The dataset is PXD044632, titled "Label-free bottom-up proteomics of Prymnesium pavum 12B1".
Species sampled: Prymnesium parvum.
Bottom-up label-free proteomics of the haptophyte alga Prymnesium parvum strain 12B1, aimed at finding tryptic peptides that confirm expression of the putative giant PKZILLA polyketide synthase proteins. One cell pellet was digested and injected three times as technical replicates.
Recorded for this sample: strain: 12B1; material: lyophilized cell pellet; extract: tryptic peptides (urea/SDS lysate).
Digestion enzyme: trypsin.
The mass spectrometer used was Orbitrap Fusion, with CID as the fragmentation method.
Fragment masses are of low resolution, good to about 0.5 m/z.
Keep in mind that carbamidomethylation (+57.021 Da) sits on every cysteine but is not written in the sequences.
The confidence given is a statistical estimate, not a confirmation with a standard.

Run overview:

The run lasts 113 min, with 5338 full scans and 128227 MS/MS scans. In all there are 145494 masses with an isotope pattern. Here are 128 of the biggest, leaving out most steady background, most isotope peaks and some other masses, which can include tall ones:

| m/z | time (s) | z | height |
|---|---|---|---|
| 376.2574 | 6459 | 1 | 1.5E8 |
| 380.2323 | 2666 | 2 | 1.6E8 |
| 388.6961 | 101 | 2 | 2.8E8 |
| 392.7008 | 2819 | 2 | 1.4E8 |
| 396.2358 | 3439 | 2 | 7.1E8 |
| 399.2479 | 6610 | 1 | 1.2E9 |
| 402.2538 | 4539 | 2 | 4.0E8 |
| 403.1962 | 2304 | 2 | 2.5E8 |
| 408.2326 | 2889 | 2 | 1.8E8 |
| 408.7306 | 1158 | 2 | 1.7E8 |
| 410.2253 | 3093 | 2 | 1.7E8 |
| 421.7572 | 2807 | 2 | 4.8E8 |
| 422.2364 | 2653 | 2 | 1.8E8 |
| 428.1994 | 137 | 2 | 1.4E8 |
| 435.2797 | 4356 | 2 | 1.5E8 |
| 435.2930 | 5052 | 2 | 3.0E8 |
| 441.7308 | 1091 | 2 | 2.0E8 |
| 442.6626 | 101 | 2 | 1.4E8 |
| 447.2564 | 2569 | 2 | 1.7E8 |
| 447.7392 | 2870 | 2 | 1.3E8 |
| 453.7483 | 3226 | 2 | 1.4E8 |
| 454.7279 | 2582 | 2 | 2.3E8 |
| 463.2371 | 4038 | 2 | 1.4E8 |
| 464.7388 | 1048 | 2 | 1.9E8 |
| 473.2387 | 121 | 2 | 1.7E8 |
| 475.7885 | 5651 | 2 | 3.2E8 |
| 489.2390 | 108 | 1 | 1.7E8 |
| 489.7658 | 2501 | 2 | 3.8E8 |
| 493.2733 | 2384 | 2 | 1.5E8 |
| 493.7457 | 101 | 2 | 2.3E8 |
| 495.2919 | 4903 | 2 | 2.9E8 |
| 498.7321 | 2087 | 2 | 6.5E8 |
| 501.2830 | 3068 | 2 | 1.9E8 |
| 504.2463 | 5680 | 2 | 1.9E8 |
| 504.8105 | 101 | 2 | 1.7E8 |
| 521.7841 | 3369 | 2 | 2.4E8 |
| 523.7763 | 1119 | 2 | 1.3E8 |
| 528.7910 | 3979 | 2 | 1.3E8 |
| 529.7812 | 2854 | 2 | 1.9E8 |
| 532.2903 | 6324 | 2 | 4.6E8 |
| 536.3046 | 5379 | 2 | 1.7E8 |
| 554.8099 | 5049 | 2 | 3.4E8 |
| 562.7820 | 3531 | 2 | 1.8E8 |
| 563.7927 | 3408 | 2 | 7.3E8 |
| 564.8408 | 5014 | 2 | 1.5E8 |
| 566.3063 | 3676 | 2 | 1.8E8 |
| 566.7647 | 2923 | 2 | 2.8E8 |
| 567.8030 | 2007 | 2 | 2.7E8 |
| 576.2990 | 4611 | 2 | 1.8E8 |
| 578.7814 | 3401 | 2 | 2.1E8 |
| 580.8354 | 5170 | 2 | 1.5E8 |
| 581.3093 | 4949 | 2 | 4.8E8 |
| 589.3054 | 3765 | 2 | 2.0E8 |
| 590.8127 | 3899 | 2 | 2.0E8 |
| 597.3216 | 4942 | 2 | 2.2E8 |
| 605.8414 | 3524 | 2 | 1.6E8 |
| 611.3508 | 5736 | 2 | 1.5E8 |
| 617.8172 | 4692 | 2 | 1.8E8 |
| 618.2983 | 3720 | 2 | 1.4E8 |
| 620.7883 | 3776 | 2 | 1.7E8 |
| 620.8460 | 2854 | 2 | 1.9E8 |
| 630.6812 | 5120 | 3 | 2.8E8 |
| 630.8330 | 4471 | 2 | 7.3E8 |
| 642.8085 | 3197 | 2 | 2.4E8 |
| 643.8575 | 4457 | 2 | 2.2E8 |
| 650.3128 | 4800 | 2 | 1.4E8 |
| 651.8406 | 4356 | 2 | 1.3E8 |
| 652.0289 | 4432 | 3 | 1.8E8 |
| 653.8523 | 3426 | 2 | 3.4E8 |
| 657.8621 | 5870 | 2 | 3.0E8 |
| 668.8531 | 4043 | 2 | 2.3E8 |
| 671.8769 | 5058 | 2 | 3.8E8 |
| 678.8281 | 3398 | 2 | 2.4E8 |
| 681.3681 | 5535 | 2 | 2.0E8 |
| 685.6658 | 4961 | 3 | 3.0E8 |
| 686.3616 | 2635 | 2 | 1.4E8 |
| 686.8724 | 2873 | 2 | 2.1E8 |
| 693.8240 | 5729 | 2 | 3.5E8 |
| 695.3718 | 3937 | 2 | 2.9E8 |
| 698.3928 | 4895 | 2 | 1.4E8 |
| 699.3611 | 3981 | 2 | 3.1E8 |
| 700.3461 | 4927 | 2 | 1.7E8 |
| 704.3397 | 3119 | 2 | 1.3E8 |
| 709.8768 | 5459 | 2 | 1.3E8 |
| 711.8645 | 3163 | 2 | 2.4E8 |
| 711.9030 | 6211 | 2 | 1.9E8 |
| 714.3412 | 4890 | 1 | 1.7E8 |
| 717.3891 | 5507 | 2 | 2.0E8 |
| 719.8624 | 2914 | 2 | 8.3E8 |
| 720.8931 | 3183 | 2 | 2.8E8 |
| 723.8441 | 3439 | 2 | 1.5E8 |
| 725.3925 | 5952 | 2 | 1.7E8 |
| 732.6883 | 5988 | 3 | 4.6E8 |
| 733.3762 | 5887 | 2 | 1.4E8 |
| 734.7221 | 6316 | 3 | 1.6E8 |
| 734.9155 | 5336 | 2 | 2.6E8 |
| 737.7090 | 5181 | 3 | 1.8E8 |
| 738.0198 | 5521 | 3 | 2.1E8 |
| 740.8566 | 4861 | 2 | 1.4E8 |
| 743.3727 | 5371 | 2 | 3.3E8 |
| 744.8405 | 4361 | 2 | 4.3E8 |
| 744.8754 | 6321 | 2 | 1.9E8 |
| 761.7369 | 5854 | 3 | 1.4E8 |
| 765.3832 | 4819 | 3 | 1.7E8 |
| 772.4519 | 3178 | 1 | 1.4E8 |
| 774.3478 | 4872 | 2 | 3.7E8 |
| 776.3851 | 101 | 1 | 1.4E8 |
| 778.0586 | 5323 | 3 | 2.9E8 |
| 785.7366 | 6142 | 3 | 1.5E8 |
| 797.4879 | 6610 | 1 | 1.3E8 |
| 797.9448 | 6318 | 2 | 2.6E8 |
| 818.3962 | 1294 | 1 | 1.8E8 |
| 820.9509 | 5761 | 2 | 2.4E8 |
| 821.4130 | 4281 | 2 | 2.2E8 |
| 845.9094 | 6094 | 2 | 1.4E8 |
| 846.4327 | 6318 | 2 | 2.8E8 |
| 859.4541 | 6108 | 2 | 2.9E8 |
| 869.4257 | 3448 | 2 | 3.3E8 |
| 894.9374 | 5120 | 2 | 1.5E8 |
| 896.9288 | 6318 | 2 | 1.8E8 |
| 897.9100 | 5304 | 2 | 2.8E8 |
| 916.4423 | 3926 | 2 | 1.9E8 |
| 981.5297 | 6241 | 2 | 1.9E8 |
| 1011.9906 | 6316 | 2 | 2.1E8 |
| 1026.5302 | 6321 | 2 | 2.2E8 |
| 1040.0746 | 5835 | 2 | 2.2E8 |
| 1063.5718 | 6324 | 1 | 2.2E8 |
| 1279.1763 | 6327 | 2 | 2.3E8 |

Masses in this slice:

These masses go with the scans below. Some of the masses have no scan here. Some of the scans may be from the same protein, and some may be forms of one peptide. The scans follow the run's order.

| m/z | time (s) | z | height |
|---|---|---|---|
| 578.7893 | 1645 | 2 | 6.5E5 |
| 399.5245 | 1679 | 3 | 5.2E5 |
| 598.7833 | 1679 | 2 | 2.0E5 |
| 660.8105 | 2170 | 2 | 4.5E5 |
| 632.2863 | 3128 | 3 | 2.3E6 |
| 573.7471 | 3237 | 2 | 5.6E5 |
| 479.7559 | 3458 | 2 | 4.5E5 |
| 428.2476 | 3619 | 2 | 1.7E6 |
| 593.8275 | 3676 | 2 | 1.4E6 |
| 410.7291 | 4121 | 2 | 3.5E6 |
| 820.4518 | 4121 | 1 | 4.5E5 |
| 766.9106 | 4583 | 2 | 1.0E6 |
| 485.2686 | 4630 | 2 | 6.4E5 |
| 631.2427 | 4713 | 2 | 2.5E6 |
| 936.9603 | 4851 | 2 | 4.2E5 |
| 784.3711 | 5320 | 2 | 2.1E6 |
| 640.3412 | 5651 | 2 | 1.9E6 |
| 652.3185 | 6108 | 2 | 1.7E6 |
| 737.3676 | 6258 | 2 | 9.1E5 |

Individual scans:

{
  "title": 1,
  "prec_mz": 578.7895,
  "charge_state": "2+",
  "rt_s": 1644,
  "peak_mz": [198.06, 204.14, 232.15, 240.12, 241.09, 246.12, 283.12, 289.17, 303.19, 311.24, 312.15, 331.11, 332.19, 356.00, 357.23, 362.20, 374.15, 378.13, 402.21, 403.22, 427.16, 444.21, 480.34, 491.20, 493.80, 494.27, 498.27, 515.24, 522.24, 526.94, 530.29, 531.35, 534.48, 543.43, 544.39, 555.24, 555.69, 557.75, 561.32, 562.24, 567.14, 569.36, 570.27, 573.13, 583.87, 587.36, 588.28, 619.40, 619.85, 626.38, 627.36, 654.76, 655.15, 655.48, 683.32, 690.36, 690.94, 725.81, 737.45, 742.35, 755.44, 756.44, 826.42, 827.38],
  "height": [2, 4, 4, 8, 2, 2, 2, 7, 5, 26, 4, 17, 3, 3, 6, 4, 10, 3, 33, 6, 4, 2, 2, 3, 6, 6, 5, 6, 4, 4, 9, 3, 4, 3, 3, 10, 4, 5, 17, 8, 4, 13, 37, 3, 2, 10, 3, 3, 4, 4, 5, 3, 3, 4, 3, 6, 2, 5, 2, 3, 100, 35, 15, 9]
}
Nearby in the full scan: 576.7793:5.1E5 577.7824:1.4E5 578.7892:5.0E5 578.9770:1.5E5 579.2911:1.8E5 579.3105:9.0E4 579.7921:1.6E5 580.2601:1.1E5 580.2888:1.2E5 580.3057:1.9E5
Fragment ions:
ion	m/z
y2	204.14
y4	362.20
y6	530.29
y7	587.36
y9	755.44
y10	826.42
b3	331.11
b4	402.21
b7	627.36
y7-18	569.36
y9-18	737.45
a3	303.19
a4	374.15
b4+i	403.22
y6+i	531.35
y7+i	588.28
y9+i	756.44
y10+i	827.38
Call: LGCAPAGPAGTGK
Match confidence: secure

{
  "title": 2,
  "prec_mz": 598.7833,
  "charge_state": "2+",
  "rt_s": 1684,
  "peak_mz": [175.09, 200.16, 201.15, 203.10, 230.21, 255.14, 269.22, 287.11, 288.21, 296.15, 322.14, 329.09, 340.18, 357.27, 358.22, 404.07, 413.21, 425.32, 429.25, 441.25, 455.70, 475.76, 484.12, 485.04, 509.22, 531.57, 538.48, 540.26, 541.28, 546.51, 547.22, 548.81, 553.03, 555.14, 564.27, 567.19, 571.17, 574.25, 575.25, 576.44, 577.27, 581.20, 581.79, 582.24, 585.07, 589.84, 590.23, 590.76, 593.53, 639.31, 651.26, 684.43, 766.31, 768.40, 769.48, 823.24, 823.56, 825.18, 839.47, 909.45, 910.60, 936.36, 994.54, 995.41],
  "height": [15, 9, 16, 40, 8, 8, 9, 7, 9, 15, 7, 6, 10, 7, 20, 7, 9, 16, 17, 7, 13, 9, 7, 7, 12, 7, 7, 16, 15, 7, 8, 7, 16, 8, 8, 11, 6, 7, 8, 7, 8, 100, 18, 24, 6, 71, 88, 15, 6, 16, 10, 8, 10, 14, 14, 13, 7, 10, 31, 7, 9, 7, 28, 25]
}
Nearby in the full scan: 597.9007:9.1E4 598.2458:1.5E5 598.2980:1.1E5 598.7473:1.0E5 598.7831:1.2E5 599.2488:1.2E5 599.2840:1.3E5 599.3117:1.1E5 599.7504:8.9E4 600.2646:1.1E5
Fragment ions:
ion	m/z
y1	175.09
y2	288.21
y3	425.32
y4	540.26
y6	768.40
y7	839.47
b2	230.21
b3	358.22
b4	429.25
b8	909.45
b3-18	340.18
y5 or b6-18	639.31
prec-18(2+)	590.23
Call: DNQAEVDHLR
Match confidence: secure

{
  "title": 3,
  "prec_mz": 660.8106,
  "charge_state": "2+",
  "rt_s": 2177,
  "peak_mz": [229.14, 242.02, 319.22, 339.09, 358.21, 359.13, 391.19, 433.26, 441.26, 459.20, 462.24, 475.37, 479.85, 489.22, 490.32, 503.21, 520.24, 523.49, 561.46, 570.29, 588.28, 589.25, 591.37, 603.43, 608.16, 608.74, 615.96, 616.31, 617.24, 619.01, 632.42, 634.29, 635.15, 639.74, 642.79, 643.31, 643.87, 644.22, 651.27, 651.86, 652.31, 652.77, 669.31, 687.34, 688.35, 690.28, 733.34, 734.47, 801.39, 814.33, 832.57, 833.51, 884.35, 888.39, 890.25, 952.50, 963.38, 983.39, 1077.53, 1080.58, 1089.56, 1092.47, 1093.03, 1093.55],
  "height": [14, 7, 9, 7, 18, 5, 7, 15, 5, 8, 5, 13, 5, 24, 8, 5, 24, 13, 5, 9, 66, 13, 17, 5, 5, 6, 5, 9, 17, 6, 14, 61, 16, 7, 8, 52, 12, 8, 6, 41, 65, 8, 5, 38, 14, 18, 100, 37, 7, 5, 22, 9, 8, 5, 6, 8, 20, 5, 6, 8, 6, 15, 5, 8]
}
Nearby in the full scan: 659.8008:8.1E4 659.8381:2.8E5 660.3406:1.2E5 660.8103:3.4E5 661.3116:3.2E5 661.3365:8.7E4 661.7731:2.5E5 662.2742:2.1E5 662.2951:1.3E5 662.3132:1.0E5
Fragment ions:
ion	m/z
y3	319.22
y4	433.26
y5	520.24
y6	634.29
y7	733.34
y8	832.57
y9	963.38
y10	1092.47
b2	229.14
b3	358.21
b4	489.22
b5	588.28
b6	687.34
b7	801.39
b8	888.39
b10	1089.56
y5-17	503.21
y6-18	616.31
y6-17	617.24
y8-18	814.33
b5-18	570.29
b6-18	669.31
prec-18(2+)	651.86
b3+i	359.13
b4+i	490.32
b5+i	589.25
y6+i	635.15
b6+i	688.35
y7+i	734.47
y8+i	833.51
Call: VEEMVVNSNSGR
Match confidence: secure

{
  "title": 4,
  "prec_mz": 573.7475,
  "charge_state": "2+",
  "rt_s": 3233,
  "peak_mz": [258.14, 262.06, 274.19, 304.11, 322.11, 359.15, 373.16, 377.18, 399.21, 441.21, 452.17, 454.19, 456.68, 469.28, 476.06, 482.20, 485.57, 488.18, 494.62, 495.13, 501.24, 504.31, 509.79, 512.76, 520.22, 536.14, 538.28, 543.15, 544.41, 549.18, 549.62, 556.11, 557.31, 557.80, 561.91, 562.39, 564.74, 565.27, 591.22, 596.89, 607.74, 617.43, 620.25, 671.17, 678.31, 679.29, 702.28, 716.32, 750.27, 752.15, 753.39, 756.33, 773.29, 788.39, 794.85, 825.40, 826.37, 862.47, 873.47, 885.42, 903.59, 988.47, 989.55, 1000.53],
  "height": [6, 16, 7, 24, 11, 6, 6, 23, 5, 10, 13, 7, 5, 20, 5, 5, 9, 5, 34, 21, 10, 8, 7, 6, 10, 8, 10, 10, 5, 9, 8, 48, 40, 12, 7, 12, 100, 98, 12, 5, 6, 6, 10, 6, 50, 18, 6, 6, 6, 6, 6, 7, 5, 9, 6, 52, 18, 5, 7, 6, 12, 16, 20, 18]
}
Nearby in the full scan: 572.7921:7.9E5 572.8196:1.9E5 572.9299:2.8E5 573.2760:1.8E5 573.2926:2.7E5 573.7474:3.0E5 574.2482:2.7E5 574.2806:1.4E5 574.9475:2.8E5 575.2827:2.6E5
Fragment ions:
ion	m/z
y2	262.06
y3	377.18
y5	591.22
y6	678.31
y7	825.40
y8	988.47
y8(2+)	494.62
b3	322.11
b4	469.28
b5	556.11
b6	671.17
b8	885.42
b9	1000.53
y3-18	359.15
b3-18	304.11
b4-17	452.17
b5-18	538.28
a4	441.21
prec-18(2+)	564.74
y6+i	679.29
y7+i	826.37
Call: GTYFSDVDDK
Match confidence: secure

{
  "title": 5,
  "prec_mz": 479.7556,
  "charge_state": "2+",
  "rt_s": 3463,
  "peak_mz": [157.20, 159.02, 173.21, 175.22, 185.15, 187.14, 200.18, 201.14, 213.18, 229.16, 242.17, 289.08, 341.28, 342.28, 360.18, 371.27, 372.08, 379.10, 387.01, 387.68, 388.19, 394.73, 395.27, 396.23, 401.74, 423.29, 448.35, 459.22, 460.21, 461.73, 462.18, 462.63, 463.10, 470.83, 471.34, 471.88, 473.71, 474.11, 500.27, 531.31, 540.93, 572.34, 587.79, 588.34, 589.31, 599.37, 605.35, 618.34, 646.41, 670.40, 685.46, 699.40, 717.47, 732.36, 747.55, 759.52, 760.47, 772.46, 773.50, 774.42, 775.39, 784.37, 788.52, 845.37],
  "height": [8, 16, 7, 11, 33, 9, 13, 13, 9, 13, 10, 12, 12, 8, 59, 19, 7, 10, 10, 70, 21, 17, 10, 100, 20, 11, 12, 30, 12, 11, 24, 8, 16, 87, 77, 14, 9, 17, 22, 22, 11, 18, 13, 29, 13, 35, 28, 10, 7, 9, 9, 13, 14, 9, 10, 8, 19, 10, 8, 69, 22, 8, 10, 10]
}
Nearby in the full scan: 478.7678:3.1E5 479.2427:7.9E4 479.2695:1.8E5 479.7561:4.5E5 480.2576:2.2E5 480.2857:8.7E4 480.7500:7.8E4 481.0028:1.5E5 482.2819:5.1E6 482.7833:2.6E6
Fragment ions:
ion	m/z
y1	175.22
y2	289.08
y3	360.18
y4	459.22
y5	588.34
y6	774.42
y6(2+)	387.68
y7	845.37
y7(2+)	423.29
b2	185.15
b3	371.27
b4	500.27
b5	599.37
b6	670.40
b7	784.37
a2	157.20
prec-18(2+)	470.83
imm(W)	159.02
y4+i	460.21
y5+i	589.31
y6+i	775.39
Call: IAWEVANR
Match confidence: secure

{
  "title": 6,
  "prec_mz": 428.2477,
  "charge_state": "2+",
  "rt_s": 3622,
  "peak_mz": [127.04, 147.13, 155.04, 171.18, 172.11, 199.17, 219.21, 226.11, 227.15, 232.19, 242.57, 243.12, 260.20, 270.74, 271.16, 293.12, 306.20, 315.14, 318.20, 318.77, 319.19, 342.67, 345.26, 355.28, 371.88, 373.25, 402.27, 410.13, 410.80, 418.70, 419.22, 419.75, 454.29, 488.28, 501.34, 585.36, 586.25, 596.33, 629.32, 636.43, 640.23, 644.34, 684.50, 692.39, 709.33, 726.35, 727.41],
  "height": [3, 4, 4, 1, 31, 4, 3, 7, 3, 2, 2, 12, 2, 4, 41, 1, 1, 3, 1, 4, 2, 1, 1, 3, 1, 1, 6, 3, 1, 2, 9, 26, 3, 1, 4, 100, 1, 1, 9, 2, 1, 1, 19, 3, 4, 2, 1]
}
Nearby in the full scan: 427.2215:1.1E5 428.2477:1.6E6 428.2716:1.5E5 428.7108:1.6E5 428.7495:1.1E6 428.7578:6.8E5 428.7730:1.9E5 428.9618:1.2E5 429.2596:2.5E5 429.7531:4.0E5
Fragment ions:
ion	m/z
y1	147.13
y5	585.36
y6	684.50
b2	172.11
b3	271.16
b7	709.33
y3-18	355.28
b2-17	155.04
b7-17	692.39
a3	243.12
prec-18(2+)	419.22
y5+i	586.25
Call: GNVPDLLK
Match confidence: secure

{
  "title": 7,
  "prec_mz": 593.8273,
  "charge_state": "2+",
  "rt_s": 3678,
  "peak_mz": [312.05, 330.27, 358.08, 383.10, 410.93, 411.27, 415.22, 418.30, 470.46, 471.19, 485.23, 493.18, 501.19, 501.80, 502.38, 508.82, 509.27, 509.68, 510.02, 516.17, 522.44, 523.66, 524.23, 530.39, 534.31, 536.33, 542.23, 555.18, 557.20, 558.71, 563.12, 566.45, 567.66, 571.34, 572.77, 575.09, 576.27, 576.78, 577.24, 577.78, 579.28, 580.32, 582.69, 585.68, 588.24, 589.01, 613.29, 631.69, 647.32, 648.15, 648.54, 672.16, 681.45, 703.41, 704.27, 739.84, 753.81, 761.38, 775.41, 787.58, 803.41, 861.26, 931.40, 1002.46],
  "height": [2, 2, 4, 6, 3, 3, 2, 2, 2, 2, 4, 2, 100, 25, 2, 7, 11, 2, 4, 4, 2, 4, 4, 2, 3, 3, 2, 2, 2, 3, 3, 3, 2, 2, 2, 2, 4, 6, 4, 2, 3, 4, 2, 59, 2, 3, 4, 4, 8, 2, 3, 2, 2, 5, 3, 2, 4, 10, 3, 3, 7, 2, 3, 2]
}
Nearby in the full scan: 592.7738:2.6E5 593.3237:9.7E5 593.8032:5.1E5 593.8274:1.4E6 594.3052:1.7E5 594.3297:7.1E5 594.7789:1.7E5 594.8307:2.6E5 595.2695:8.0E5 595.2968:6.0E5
Fragment ions:
ion	m/z
prec-17(2+)	585.68
Call: AANSKLSAPATR
Match confidence: outside chance
Other possibilities: RVRQACGALR (outside chance)

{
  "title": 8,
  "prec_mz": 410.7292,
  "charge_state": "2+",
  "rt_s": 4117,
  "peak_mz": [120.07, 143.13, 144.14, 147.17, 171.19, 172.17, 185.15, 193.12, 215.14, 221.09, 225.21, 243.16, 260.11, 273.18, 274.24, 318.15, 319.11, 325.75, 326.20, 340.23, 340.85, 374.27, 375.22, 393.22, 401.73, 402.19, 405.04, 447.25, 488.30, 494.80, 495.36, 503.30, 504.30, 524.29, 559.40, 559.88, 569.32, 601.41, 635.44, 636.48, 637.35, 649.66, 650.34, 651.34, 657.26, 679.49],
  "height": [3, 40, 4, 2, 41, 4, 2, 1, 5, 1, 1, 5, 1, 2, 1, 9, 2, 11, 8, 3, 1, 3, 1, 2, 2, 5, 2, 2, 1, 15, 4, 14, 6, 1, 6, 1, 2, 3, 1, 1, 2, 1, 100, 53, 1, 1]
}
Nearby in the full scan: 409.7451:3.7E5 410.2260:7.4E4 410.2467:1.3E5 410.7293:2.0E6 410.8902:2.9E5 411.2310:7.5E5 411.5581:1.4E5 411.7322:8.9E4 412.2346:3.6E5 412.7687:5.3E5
Fragment ions:
ion	m/z
y1	147.17
y3	374.27
y4	503.30
y5	650.34
y5(2+)	325.75
b2	171.19
b3	318.15
a2	143.13
prec-18(2+)	401.73
imm(F)	120.07
y4+i	504.30
y5+i	651.34
Call: GLFENLK
Match confidence: secure

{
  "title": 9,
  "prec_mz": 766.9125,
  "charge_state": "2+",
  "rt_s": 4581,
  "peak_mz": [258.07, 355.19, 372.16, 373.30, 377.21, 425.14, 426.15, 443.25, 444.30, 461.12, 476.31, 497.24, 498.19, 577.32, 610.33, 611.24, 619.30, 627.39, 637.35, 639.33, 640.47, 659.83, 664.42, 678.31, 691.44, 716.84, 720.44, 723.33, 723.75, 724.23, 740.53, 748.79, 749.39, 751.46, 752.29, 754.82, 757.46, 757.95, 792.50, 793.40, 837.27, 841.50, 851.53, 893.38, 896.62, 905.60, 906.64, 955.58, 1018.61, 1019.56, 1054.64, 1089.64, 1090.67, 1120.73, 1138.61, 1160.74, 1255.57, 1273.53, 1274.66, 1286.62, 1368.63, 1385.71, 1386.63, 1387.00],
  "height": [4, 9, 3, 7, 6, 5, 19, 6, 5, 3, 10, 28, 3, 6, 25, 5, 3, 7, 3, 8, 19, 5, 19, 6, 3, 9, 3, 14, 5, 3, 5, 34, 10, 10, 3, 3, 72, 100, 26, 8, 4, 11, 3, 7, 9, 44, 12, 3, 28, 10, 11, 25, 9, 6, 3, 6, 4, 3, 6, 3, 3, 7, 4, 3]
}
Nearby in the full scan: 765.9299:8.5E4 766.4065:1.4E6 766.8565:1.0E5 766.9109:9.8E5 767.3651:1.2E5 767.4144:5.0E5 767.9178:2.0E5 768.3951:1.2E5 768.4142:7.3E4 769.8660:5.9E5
Fragment ions:
ion	m/z
y3	373.30
y6	640.47
y8	896.62
y10	1054.64
b6	637.35
b8	893.38
b10	1089.64
b11	1160.74
b12	1273.53
y3-18	355.19
y7-17	751.46
b4-18	461.12
b6-18	619.30
b12-18	1255.57
b13-18	1368.63
prec-18(2+)	757.95
y7-17+i	752.29
b10+i	1090.67
Call: VDTYGTQQPVALLK
Match confidence: probable
Other possibilities: QENAALLQSTVMVK as its M+1 isotope (outside chance)

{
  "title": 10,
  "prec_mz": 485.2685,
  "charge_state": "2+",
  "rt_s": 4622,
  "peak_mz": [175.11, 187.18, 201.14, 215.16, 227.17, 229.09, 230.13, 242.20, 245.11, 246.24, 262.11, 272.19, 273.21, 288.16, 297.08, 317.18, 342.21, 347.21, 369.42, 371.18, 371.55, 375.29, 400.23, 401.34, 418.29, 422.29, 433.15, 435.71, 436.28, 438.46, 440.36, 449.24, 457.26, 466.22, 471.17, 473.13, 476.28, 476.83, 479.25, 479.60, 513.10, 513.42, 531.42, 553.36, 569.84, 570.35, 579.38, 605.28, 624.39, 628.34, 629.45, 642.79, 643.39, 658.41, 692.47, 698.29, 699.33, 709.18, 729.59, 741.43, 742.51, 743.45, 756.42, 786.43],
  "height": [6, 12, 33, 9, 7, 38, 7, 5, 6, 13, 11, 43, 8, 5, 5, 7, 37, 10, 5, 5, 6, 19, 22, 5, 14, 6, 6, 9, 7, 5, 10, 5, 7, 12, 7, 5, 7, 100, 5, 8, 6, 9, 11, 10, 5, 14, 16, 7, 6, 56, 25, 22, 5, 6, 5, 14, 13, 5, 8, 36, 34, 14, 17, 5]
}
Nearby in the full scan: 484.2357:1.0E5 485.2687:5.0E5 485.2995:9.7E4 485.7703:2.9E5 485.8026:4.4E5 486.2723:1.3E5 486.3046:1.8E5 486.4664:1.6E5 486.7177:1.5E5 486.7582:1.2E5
Fragment ions:
ion	m/z
y1	175.11
y2	272.19
y3	400.23
y4	513.42
y5	628.34
y6	741.43
y6(2+)	371.18
b2	229.09
b3	342.21
b4	457.26
b5	570.35
b6	698.29
a2	201.14
prec-18(2+)	476.28
y3+i	401.34
y5+i	629.45
Call: DLIDLQPR
Match confidence: secure

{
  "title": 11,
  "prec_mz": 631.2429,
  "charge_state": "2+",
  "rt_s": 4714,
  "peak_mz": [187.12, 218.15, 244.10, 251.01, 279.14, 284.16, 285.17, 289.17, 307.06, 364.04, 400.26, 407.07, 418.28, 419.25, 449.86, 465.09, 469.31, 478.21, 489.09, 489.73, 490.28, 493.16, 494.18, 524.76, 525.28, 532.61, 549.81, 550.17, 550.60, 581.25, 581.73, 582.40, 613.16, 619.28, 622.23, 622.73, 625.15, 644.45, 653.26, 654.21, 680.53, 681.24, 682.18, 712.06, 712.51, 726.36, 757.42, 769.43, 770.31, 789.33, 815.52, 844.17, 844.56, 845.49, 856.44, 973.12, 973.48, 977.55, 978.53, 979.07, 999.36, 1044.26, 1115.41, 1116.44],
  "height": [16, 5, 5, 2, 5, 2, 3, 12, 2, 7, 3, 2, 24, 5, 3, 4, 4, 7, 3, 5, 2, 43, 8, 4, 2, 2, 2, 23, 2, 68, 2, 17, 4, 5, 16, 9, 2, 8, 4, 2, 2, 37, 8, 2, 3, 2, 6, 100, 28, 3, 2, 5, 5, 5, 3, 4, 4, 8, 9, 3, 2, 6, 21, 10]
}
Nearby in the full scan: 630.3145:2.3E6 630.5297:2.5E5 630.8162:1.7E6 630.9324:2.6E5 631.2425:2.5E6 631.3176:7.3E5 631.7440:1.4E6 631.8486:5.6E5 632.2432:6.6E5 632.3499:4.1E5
Fragment ions: none
Call: not identified

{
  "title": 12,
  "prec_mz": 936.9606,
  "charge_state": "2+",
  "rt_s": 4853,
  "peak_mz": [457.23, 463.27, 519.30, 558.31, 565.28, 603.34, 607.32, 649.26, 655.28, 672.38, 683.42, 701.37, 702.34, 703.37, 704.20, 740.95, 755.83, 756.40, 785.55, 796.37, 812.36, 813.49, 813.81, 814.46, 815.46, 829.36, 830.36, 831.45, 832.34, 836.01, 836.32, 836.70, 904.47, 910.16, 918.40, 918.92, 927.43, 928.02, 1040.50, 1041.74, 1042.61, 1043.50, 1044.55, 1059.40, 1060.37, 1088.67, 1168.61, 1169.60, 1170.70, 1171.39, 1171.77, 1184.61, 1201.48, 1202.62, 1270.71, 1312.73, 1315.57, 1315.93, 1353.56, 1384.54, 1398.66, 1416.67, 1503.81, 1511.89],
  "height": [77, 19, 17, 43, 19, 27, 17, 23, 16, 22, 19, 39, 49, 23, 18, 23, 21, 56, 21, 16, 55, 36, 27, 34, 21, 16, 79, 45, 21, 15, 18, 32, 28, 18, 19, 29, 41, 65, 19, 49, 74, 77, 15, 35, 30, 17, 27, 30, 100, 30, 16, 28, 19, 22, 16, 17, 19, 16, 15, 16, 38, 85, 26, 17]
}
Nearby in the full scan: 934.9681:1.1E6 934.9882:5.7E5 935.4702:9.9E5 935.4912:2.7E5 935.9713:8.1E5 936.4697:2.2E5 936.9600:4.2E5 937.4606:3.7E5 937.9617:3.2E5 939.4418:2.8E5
Fragment ions:
ion	m/z
y6	672.38
y7	785.55
y9	1042.61
y10	1202.62
y12	1416.67
y13	1503.81
b11	1201.48
y6-17	655.28
b11-17	1184.61
b13-18	1398.66
y4 or b5	457.23
y5 or b6	558.31
y11 or b12	1315.57
prec-18(2+)	928.02
Call: NAALSTLCEQLNTPNAR
Match confidence: secure

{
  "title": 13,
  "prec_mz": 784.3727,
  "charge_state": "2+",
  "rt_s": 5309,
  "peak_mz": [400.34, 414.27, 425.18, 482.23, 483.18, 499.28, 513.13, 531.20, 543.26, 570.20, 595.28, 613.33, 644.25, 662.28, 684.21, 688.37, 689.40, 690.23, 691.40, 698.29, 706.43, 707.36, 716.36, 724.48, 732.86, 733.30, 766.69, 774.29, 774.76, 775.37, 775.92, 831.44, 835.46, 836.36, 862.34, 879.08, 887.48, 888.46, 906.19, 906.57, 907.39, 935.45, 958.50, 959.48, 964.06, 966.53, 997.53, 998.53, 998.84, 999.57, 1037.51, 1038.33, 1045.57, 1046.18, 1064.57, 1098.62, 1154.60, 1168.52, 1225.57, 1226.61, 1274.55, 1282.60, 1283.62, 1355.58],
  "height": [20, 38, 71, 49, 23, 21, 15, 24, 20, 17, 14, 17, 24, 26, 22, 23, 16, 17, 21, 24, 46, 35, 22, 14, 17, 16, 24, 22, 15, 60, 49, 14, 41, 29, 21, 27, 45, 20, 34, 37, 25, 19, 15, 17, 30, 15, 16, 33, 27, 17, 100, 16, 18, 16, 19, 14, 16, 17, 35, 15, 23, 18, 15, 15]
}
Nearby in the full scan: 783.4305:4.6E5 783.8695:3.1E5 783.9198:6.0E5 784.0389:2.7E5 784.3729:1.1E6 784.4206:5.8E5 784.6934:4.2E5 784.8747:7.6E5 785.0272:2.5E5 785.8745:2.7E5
Fragment ions:
ion	m/z
y4	414.27
y5	543.26
y6	706.43
y7	835.46
y8	906.57
y9	1037.51
y10	1168.52
y11	1282.60
b4	400.34
b5	531.20
b6	662.28
b7	733.30
b8	862.34
b10	1154.60
y6-18	688.37
b6-18	644.25
b7-17	716.36
prec-18(2+)	775.37
y7+i	836.36
y8+i	907.39
y9+i	1038.33
y11+i	1283.62
Call: ATINMMAEYEGPLK
Match confidence: secure

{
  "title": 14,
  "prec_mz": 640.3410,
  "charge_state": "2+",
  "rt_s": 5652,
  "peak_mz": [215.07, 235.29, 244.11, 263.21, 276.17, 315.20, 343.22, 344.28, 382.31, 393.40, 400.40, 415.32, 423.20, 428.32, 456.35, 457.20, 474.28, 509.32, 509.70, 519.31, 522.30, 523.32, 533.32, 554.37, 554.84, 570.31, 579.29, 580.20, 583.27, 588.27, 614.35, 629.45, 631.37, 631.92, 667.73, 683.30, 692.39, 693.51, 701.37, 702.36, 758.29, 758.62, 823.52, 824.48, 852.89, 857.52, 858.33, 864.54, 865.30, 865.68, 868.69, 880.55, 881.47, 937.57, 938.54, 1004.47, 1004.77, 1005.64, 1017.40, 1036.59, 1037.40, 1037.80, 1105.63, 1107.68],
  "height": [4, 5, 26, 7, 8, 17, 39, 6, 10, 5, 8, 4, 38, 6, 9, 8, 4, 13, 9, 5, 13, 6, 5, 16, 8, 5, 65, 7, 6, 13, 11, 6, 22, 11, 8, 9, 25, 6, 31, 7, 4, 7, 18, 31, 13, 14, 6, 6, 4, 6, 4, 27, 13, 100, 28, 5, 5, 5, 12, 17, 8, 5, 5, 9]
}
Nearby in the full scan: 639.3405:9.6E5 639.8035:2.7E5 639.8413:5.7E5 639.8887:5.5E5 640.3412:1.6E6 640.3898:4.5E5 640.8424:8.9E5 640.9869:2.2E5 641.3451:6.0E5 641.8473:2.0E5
Fragment ions:
ion	m/z
y2	276.17
y3	423.20
y4	522.30
y5	579.29
y6	692.39
y7	823.52
y8	880.55
y9	937.57
y10	1036.59
y11	1107.68
y11(2+)	554.37
b3	244.11
b4	343.22
b5	400.40
b6	457.20
b7	588.27
b8	701.37
b9	758.29
b10	857.52
b11	1004.47
b12	1105.63
b5-18	382.31
b7-18	570.31
b8-18	683.30
a4	315.20
prec-18(2+)	631.37
y4+i	523.32
y5+i	580.20
y6+i	693.51
b8+i	702.36
b10+i	858.33
y8+i	881.47
y9+i	938.54
y10+i	1037.40
Call: TAAVGGMLGVFTR
Match confidence: secure

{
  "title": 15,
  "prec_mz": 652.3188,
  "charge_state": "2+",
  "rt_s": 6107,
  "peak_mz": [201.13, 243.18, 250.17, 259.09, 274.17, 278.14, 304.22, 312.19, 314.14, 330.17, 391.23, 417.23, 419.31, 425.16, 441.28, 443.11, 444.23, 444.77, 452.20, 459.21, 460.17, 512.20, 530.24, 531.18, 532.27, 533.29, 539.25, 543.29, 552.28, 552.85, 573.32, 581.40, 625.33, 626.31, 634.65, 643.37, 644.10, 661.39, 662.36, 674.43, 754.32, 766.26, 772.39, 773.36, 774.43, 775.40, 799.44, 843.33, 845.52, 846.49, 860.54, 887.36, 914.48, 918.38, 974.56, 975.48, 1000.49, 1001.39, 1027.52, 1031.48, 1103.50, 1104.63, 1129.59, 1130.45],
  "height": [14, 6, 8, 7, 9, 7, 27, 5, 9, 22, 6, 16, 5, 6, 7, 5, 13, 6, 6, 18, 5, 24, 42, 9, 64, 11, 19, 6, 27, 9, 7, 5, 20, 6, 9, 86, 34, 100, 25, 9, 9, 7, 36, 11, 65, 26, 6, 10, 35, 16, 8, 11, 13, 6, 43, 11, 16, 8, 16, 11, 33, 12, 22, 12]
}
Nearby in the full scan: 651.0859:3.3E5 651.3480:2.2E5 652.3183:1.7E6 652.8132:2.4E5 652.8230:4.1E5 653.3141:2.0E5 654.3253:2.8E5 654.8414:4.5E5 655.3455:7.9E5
Fragment ions:
ion	m/z
y2	304.22
y3	417.23
y4	532.27
y5	661.39
y6	774.43
y7	845.52
y8	974.56
y9	1103.50
y9(2+)	552.28
b2	201.13
b3	330.17
b4	459.21
b5	530.24
b7	772.39
b8	887.36
b9	1000.49
b10	1129.59
y9-18(2+)	543.29
b3-18	312.19
b4-18	441.28
b5-18	512.20
b6-18	625.33
b7-18	754.32
b4+i	460.17
b5+i	531.18
y4+i	533.29
b6-18+i	626.31
y5+i	662.36
b7+i	773.36
y6+i	775.40
y7+i	846.49
y8+i	975.48
b9+i	1001.39
y9+i	1104.63
b10+i	1130.45
Call: SLEEALEDLER
Match confidence: secure

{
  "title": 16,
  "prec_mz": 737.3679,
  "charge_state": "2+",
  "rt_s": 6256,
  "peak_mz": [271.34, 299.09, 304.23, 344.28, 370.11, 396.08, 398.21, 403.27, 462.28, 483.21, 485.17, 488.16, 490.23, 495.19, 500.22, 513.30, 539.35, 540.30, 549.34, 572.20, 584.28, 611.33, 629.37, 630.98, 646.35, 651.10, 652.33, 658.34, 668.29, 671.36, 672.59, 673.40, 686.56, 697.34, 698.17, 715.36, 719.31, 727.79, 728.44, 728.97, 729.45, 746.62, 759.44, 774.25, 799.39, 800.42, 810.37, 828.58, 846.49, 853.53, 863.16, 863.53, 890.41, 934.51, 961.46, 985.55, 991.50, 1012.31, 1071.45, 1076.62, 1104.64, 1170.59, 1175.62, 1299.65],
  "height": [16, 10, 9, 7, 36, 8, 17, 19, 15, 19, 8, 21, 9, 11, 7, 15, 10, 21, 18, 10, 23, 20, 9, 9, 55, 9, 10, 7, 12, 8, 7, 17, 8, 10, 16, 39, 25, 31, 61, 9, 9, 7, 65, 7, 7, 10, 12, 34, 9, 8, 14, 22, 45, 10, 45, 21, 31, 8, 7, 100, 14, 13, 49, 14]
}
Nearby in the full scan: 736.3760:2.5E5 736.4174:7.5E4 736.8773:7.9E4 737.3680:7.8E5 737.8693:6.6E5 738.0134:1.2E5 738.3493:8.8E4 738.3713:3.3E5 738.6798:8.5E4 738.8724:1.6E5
Fragment ions:
ion	m/z
y2	304.23
y3	403.27
y5	646.35
y6	759.44
y7	890.41
y8	961.46
y9	1076.62
y10	1175.62
y12(2+)	652.33
b4	299.09
b5	398.21
b6	513.30
b7	584.28
b8	715.36
b9	828.58
b11	1071.45
b12	1170.59
b13	1299.65
y5-17	629.37
b6-18	495.19
b8-18	697.34
b9-18	810.37
a9	800.42
prec-18(2+)	728.44
Call: GLGAVDAMLNEVER
Match confidence: secure

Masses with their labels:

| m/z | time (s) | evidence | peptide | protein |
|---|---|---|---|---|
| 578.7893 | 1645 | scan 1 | LGCAPAGPAGTGK | Dynein-1, subspecies f (A0AB34JBM8) |
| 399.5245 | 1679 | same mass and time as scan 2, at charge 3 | DNQAEVDHLR | Dynein-1, subspecies f (A0AB34JBM8) |
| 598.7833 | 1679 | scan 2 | DNQAEVDHLR | Dynein-1, subspecies f (A0AB34JBM8) |
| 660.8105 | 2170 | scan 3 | VEEMVVNSNSGR | Dynein-1, subspecies f (A0AB34JBM8) |
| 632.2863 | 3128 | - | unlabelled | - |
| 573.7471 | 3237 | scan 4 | GTYFSDVDDK | Protein-tyrosine-phosphatase (A0AB34KAD0) |
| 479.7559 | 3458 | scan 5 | IAWEVANR | Dynein-1, subspecies f (A0AB34JBM8) |
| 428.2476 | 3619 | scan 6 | GNVPDLLK | Peptidyl-prolyl cis-trans isomerase (A0AB34ITC5) |
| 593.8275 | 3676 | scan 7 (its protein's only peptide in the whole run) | AANSKLSAPATR (only a guess) | UDENN domain-containing protein (A0AB34J0A9), if the peptide is right (rests on one peptide) |
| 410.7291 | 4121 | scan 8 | GLFENLK | Peptidyl-prolyl cis-trans isomerase (A0AB34ITC5) |
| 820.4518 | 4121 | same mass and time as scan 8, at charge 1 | GLFENLK | Peptidyl-prolyl cis-trans isomerase (A0AB34ITC5) |
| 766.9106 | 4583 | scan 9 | VDTYGTQQPVALLK | Dynein-1, subspecies f (A0AB34JBM8) |
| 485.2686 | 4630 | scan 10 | DLIDLQPR | Dynein-1, subspecies f (A0AB34JBM8) |
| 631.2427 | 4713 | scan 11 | unlabelled | - |
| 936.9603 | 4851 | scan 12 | NAALSTLCEQLNTPNAR | Dynein-1, subspecies f (A0AB34JBM8) |
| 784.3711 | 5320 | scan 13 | ATINMMAEYEGPLK | Protein-tyrosine-phosphatase (A0AB34KAD0) |
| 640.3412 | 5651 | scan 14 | TAAVGGMLGVFTR | Peptidyl-prolyl cis-trans isomerase (A0AB34ITC5) |
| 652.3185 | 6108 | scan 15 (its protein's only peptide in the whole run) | SLEEALEDLER | Uncharacterized protein (A0AB34K521) (rests on one peptide) |
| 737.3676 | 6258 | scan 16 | GLGAVDAMLNEVER | N-acetyltransferase domain-containing protein (A0AB34K0W6) |

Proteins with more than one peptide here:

- Scans 1, 2, 3, 5, 9, 10 and 12: 7 peptides of Dynein-1, subspecies f (AB1Y20_002408, A0AB34JBM8). These scans cover residues 483-499, 589-596, 1082-1093, 2075-2087, 2521-2530, 2784-2797 and 4455-4462 of its 4749 residues.
- Scans 4 and 13: 2 peptides of Protein-tyrosine-phosphatase (AB1Y20_000411, A0AB34KAD0). These scans cover residues 69-78 and 102-115 of its 228 residues.
- Scans 6, 8 and 14: 3 peptides of Peptidyl-prolyl cis-trans isomerase (AB1Y20_008354, A0AB34ITC5). These scans cover residues 2-8, 65-77 and 128-135 of its 139 residues.